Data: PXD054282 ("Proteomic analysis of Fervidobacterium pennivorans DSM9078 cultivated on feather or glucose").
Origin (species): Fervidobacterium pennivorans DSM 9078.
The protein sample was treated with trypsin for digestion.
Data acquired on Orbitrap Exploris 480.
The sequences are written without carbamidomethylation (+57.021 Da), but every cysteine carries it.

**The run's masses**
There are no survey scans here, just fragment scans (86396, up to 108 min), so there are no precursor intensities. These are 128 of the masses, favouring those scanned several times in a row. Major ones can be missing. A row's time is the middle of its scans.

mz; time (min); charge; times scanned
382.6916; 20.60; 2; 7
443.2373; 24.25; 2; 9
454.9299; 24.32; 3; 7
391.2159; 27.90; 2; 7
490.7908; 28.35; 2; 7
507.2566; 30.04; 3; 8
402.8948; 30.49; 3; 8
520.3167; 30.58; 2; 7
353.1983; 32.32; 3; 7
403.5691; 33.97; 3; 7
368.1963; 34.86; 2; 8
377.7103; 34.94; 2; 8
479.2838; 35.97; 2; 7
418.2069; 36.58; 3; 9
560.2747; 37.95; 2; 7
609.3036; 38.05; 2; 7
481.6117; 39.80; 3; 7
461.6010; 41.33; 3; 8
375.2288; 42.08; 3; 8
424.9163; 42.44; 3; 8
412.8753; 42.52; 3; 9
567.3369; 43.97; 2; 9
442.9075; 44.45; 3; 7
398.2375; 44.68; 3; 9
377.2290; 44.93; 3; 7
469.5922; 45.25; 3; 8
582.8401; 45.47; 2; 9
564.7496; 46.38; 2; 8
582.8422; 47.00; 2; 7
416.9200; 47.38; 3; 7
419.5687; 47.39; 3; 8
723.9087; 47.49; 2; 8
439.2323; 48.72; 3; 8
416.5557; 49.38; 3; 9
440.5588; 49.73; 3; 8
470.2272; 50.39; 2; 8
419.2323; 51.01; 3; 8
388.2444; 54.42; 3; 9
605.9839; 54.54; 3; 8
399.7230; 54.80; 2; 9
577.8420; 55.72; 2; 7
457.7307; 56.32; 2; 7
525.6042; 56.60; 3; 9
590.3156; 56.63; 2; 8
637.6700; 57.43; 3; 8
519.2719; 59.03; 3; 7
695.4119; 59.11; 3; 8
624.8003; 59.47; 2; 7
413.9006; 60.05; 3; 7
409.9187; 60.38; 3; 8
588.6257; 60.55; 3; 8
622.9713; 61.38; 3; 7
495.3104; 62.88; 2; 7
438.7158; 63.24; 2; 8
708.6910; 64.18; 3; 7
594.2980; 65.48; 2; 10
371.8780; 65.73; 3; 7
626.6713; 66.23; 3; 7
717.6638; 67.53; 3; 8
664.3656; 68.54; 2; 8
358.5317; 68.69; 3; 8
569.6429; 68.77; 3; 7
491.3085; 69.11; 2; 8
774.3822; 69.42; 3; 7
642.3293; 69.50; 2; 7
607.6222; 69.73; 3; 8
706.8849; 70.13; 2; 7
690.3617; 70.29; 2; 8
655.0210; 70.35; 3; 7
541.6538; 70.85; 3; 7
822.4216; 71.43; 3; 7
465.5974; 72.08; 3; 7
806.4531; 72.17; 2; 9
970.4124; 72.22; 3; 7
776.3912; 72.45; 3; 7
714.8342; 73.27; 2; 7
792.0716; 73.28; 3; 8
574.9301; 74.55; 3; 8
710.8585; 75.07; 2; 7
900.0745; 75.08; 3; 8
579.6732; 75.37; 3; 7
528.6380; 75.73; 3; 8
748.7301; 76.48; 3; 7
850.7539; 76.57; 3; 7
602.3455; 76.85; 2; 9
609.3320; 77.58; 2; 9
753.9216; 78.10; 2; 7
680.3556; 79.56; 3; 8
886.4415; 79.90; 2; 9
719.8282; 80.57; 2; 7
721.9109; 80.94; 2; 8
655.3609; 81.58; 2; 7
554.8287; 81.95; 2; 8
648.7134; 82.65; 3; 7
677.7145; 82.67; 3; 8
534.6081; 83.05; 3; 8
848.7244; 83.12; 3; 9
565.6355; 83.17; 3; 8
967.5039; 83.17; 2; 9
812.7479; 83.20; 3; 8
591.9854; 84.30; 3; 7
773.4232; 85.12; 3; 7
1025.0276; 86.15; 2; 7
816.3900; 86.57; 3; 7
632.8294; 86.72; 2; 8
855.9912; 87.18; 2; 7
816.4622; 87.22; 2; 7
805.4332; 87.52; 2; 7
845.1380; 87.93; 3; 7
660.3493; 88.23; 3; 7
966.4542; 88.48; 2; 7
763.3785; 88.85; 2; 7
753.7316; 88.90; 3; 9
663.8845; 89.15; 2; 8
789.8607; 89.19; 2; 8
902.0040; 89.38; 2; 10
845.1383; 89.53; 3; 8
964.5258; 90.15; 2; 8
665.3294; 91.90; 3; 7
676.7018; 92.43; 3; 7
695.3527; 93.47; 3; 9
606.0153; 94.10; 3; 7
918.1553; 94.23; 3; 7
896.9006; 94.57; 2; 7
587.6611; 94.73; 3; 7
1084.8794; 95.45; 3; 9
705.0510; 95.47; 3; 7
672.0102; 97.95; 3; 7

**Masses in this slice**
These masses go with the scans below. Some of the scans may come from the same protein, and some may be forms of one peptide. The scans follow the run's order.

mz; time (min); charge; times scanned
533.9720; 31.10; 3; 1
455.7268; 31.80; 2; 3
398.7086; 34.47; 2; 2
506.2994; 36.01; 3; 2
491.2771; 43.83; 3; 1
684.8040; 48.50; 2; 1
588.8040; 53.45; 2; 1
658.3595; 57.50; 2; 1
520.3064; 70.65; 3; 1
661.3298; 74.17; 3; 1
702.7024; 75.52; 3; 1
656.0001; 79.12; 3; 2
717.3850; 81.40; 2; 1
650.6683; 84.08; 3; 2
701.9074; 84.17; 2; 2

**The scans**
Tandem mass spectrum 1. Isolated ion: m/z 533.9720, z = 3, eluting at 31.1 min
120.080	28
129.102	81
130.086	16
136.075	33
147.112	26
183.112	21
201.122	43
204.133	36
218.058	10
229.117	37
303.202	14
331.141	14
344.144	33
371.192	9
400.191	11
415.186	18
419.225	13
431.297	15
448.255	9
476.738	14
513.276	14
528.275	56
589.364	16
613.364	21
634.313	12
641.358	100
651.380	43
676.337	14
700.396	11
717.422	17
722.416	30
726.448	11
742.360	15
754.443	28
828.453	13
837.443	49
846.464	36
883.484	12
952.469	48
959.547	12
Peak labels:
147.112,y1 +K
589.364,y5
717.422,y6 +Q
846.464,y7 +E
959.547,y8 +I
528.275,b4
641.358,b5 +L
754.443,b6 +I
883.484,b7 +E
129.102,y1-H2O
130.086,y1-NH3
700.396,y6-NH3
828.453,y7-H2O
613.364,a5
726.448,a6
371.192,int IEQ
Top hit: REELLIEQSNLKK, very high

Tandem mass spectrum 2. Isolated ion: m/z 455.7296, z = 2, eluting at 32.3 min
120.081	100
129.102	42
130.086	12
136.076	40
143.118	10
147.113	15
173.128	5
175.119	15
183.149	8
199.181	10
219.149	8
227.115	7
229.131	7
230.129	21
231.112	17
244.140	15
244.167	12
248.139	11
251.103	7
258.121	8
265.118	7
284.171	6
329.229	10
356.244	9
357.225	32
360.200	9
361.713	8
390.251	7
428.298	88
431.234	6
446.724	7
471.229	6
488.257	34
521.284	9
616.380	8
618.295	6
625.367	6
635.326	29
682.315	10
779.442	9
Peak labels:
360.200,y3 +ARN
431.234,y4 +A
488.257,y5 +G
635.326,y6 +F
471.229,y5-NH3
618.295,y6-NH3
258.121,b2-H2O
248.139,a2
446.724,precursor-H2O^2
120.081,imm. F
Top hit: QFFGAARN, very high

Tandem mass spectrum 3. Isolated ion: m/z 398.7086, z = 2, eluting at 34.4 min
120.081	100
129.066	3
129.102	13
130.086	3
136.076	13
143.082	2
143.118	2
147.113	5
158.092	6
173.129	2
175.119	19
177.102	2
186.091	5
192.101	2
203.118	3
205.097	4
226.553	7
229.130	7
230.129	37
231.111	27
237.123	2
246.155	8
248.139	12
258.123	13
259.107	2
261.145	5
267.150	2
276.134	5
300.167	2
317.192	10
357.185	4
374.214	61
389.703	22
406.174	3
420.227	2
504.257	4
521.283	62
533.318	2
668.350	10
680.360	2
Compared with scan 2, this peptide measures about 114.04 Da lighter. Moved by the same mass: scan 2's y3 to 246.155 (y2 here), y4 to 317.192 (y3 here), y5 to 374.214 (y4 here), y6 to 521.283 (y5 here).
Peak labels:
175.119,y1 +R
246.155,y2 +A
317.192,y3 +A
374.214,y4 +G
521.283,y5 +F
261.145,y5^2
668.350,y6 +F
276.134,b2 +QF
158.092,y1-NH3
229.130,y2-NH3
300.167,y3-NH3
357.185,y4-NH3
504.257,y5-NH3
258.123,b2-H2O
259.107,b2-NH3
406.174,b3-NH3
248.139,a2
389.703,precursor-H2O^2
129.066,int GA
143.082,int AA
177.102,int FG-CO
205.097,int FG
120.081,imm. F
Top hit: QFFGAAR, very high

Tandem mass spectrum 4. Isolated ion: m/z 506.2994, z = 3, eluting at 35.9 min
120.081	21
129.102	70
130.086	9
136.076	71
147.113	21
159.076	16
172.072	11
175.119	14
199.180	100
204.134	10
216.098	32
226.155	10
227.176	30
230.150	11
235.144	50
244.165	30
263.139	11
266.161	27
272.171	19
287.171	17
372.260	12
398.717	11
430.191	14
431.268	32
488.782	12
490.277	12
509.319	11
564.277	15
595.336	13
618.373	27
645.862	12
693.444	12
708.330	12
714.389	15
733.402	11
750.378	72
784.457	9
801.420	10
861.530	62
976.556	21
Peak labels:
147.113,y1 +K
244.165,y2 +P
372.260,y3 +K
509.319,y4 +H
693.444,y6 +AL
861.530,y8 +PA
431.268,y8^2
976.556,y9 +D
488.782,y9^2
595.336,y12^2 +GGV
645.862,y13^2 +T
227.176,b2 +LL
129.102,y1-H2O
130.086,y1-NH3
226.155,y2-H2O
199.180,a2
216.098,int TGG
490.277,int PAALH
618.373,int PAALHK
Top hit: LLTGGVDPAALHKPK, very high

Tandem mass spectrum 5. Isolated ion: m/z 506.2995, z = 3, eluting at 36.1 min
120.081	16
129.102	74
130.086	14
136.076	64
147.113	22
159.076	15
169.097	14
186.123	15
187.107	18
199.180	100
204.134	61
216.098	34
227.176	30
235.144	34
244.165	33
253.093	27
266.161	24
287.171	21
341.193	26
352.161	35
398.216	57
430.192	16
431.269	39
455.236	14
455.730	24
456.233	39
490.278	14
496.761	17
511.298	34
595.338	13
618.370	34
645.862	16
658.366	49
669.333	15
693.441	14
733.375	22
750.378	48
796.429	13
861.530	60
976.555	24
Same precursor as scan 4 and at about the same time. The peaks in common include scan 4's y1, y2, y6, y8, y8^2, y9, y12^2 and y13^2.
Peak labels:
147.113,y1 +K
244.165,y2 +P
693.441,y6
861.530,y8 +PA
431.269,y8^2
976.555,y9 +D
595.338,y12^2 +GGV
645.862,y13^2 +T
227.176,b2 +LL
129.102,y1-H2O
130.086,y1-NH3
199.180,a2
216.098,int TGG
490.278,int PAALH
618.370,int PAALHK
Top hit: LLTGGVDPAALHKPK, very high

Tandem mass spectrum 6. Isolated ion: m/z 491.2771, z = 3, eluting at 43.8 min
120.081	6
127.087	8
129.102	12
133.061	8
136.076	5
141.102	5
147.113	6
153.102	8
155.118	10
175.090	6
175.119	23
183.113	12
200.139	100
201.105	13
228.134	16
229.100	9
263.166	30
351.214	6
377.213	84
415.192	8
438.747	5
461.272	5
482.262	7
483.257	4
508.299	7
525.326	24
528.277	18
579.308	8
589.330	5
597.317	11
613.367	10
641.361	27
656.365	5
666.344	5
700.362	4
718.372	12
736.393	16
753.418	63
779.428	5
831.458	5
Against scan 1, this peptide measures about 128.08 Da lighter. Recurring here: scan 1's b4, b5 and y1. Moved by the same mass: scan 1's y5 to 461.272 (y4 here), y6 to 589.330 (y5 here), y7 to 718.372 (y6 here), y8 to 831.458 (y7 here).
Peak labels:
147.113,y1 +K
461.272,y4 +SNL
589.330,y5 +Q
718.372,y6 +E
831.458,y7 +I
415.192,b3 +REE
528.277,b4 +L
641.361,b5 +L
129.102,y1-H2O
700.362,y6-H2O
613.367,a5
Top hit: REELLIEQSNLK, high

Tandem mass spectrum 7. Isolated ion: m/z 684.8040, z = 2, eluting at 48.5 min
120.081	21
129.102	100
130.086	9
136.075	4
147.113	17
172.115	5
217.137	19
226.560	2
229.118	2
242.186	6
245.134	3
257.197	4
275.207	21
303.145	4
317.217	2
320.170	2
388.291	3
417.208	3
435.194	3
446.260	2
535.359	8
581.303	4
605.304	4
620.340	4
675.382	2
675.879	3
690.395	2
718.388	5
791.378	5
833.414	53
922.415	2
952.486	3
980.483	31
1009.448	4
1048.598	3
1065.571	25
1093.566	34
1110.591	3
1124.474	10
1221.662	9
Peak labels:
147.113,y1 +K
317.217,y3 +GL
446.260,y4 +E
791.378,y7 +SEE
922.415,y8 +M
1009.448,y9 +S
1124.474,y10 +D
245.134,b2 +ML
129.102,y1-H2O
130.086,y1-NH3
242.186,y2-H2O
217.137,a2
Top hit: MLDSMSEEEGLK, very high

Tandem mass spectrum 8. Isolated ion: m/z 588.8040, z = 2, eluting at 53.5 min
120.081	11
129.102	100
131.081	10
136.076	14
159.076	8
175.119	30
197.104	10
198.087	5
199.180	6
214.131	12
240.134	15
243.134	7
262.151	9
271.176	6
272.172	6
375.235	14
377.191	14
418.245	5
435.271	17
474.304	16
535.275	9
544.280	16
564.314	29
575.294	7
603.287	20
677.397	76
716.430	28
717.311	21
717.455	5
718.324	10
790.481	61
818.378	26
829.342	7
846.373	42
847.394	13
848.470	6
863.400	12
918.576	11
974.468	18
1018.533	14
Peak labels:
175.119,y1 +R
262.151,y2 +S
375.235,y3 +L
474.304,y4 +V
716.430,y6 +EL
1018.533,y9 +GNM
159.076,b2 +GT
198.087,b3-H2O
131.081,a2
Top hit: GTGNMELVLSR, very high
Further peaks fit a co-eluting peptide: GRYPENEKIIEFIR, charge 3, m/z 588.65; its peaks: b2 214.131, b3 377.191, y3 435.271, y4 564.314, b5 603.287, y5 677.397, y6 790.481, b7 846.373, y7 918.576, b8 974.468

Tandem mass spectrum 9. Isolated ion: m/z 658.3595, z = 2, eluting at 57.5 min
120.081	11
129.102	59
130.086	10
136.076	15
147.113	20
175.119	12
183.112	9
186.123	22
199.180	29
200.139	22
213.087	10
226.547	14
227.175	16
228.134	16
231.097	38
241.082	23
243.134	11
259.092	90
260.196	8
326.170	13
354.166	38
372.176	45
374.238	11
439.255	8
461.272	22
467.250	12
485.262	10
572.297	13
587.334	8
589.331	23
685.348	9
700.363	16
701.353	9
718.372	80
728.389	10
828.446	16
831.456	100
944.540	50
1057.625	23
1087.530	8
Compared with scan 6, this peptide measures about 156.11 Da lighter. Shared peaks include scan 6's y1, y4, y5, y6 and y7. Shifted by that mass: scan 6's b3 to 259.092 (b2 here), b4 to 372.176 (b3 here), b5 to 485.262 (b4 here).
Peak labels:
147.113,y1 +K
260.196,y2 +L
374.238,y3 +N
461.272,y4 +S
589.331,y5 +Q
718.372,y6 +E
831.456,y7 +I
944.540,y8 +L
1057.625,y9 +L
259.092,b2 +EE
372.176,b3 +L
485.262,b4 +L
129.102,y1-H2O
130.086,y1-NH3
572.297,y5-NH3
700.363,y6-H2O
241.082,b2-H2O
354.166,b3-H2O
467.250,b4-H2O
231.097,a2
199.180,int LL-CO
200.139,int NL-CO
227.175,int LL
228.134,int NL
243.134,int EL
Top hit: EELLIEQSNLK, very high

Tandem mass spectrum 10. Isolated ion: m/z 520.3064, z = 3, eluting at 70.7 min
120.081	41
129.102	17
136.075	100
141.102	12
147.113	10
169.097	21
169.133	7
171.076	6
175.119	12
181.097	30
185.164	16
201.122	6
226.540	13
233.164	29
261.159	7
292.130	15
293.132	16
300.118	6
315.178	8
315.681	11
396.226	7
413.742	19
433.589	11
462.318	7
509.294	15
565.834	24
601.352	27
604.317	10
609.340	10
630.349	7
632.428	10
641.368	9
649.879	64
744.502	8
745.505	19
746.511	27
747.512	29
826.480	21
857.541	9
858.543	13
Peak labels:
175.119,y1 +R
509.294,y9^2
565.834,y10^2 +I
601.352,y11^2 +A
649.879,y12^2 +P
433.589,y12^3
261.159,b2 +IF
641.368,y12-NH3^2
233.164,a2
315.178,int GTR
396.226,int PAIN
120.081,imm. F
Top hit: IFPAINITLSGTRR, high

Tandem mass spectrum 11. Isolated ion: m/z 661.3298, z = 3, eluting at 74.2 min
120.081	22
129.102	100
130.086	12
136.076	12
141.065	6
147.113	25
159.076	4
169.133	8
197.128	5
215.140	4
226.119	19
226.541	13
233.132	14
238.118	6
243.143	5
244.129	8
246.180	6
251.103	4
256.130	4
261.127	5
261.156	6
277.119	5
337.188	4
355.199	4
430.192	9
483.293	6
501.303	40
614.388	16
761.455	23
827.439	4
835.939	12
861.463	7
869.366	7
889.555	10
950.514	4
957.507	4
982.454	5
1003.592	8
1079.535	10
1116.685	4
Peak labels:
147.113,y1 +K
261.156,y2 +N
261.127,b2 +M[+15.9949]L
129.102,y1-H2O
130.086,y1-NH3
243.143,y2-H2O
244.129,y2-NH3
197.128,b2-CH4SO
233.132,a2
Top hit: M[+15.9949]LDSM[+15.9949]SEEEGLKLLLNK, low

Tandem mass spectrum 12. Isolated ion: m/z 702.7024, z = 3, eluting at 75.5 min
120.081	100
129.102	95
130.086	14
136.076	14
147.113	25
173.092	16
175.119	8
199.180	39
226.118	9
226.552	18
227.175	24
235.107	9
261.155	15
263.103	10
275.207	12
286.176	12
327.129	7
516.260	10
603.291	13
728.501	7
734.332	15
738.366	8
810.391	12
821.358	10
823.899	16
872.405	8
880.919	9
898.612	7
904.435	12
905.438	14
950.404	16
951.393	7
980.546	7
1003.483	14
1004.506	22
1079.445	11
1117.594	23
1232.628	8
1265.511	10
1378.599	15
Peak labels:
147.113,y1 +K
261.155,y2 +N
728.501,y6
898.612,y8 +GL
516.260,b4
603.291,b5 +S
734.332,b6 +M
821.358,b7 +S
950.404,b8 +E
1079.445,b9 +E
1265.511,b11 +EG
1378.599,b12 +L
810.391,b14^2 +KL
129.102,y1-H2O
130.086,y1-NH3
Top hit: RMLDSMSEEEGLKLLLNK, very high

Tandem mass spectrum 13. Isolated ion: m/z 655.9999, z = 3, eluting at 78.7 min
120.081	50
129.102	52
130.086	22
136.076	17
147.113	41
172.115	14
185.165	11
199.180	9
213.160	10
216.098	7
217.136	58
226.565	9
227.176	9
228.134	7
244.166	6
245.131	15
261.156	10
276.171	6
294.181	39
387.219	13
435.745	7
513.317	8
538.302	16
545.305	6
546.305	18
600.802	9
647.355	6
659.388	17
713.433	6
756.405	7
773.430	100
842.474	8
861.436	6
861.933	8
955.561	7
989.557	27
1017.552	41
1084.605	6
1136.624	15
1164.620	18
Peak labels:
147.113,y1 +K
261.156,y2 +N
244.166,y4^2 +LL
861.436,y15^2
245.131,b2 +ML
129.102,y1-H2O
130.086,y1-NH3
217.136,a2
861.933,y15^2 13C
Top hit: MLDSM[+15.9949]SEEEGLKLLLNK, high
Further peaks fit a co-eluting peptide: LLEIESLPLQR, charge 2, m/z 655.89; its peaks: b2 227.176, y4 513.317, y6 713.433, y7 842.474, y8 955.561, y9 1084.605

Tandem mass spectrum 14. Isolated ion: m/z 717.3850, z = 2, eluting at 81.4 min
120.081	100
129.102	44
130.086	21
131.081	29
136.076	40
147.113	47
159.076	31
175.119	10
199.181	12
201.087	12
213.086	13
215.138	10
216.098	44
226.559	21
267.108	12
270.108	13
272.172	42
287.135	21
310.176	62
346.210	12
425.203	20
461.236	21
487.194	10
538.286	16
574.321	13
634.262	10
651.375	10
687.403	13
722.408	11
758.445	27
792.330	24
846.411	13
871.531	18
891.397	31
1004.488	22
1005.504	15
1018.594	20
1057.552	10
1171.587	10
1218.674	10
Peak labels:
147.113,y1 +K
346.210,y3 +AQ
461.236,y4 +D
574.321,y5 +I
687.403,y6 +L
758.445,y7 +A
871.531,y8 +L
1018.594,y9 +F
1218.674,y11 +AE
216.098,b2 +TN
287.135,b3 +A
129.102,y1-H2O
130.086,y1-NH3
270.108,b3-NH3
201.087,int AE
120.081,imm. F
Top hit: TNAEFLALIDAQK, very high

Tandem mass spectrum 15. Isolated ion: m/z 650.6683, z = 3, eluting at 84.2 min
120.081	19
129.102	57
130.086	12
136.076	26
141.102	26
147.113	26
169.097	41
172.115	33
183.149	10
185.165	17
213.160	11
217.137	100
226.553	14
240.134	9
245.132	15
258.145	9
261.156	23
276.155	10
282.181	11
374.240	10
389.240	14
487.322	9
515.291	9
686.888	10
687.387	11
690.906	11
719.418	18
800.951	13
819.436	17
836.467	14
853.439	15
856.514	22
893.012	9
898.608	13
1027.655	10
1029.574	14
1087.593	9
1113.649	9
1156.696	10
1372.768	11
Against scan 13, this peptide measures about 15.99 Da lighter. Recurring here: scan 13's b2, y1 and y2. Moved by the same mass, divided by the ion's charge: scan 13's y15^2 to 853.439.
Peak labels:
147.113,y1 +K
261.156,y2 +N
374.240,y3 +L
487.322,y4 +L
898.608,y8
1027.655,y9 +E
1156.696,y10 +E
1372.768,y12 +SE
686.888,y12^2
853.439,y15^2 +DSM
245.132,b2 +ML
129.102,y1-H2O
130.086,y1-NH3
217.137,a2
687.387,y12^2 13C
Top hit: MLDSMSEEEGLKLLLNK, very high

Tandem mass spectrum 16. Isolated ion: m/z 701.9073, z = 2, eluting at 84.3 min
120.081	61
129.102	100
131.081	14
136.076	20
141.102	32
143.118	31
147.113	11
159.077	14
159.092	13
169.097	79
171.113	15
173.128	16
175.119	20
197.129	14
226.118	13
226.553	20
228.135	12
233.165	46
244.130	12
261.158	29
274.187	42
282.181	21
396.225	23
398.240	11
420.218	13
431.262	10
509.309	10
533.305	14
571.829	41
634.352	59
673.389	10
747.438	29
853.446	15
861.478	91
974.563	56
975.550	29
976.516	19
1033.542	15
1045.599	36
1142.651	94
Relative to scan 10, this peptide measures about 156.10 Da lighter. Shared peaks include that scan's b2 and y1. Shifted by that mass, divided by the ion's charge: that scan's y12^2 to 571.829 (y11^2 here).
Peak labels:
175.119,y1 +R
420.218,y4 +SGT
533.305,y5 +L
634.352,y6 +T
747.438,y7 +I
861.478,y8 +N
974.563,y9 +I
1045.599,y10 +A
1142.651,y11 +P
571.829,y11^2
261.158,b2 +IF
233.165,a2
131.081,int GT-CO
141.102,int PA-CO
159.077,int GT
169.097,int PA
228.135,int IN
282.181,int PAI
396.225,int PAIN
509.309,int PAINI
120.081,imm. F
Top hit: IFPAINITLSGTR, very high

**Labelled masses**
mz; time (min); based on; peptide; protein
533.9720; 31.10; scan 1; REELLIEQSNLKK; rho
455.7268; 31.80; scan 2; QFFGAARN; rho
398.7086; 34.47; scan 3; QFFGAAR; rho
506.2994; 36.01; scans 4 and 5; LLTGGVDPAALHKPK; rho
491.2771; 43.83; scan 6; REELLIEQSNLK; rho
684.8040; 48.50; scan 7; MLDSMSEEEGLK; rho
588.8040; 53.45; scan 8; GTGNMELVLSR; rho
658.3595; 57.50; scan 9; EELLIEQSNLK; rho
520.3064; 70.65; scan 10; IFPAINITLSGTRR; rho
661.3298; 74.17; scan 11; M[+15.9949]LDSM[+15.9949]SEEEGLKLLLNK (uncertain); rho, if the peptide is right
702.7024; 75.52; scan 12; RMLDSMSEEEGLKLLLNK; rho
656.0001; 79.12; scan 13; MLDSM[+15.9949]SEEEGLKLLLNK; rho
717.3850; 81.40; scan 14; TNAEFLALIDAQK; rho
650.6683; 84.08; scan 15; MLDSMSEEEGLKLLLNK; rho
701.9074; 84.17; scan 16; IFPAINITLSGTR; rho

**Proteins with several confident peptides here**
- Scans 1, 2, 3, 4, 5, 6, 7, 8, 9, 10, 12, 13, 14, 15 and 16: 13 peptides of Transcription termination factor Rho (rho, H9UBJ4). These scans cover residues 284-306, 337-347, 354-379, 385-402 and 408-420 of its 422 residues. Scan 11 may belong here too.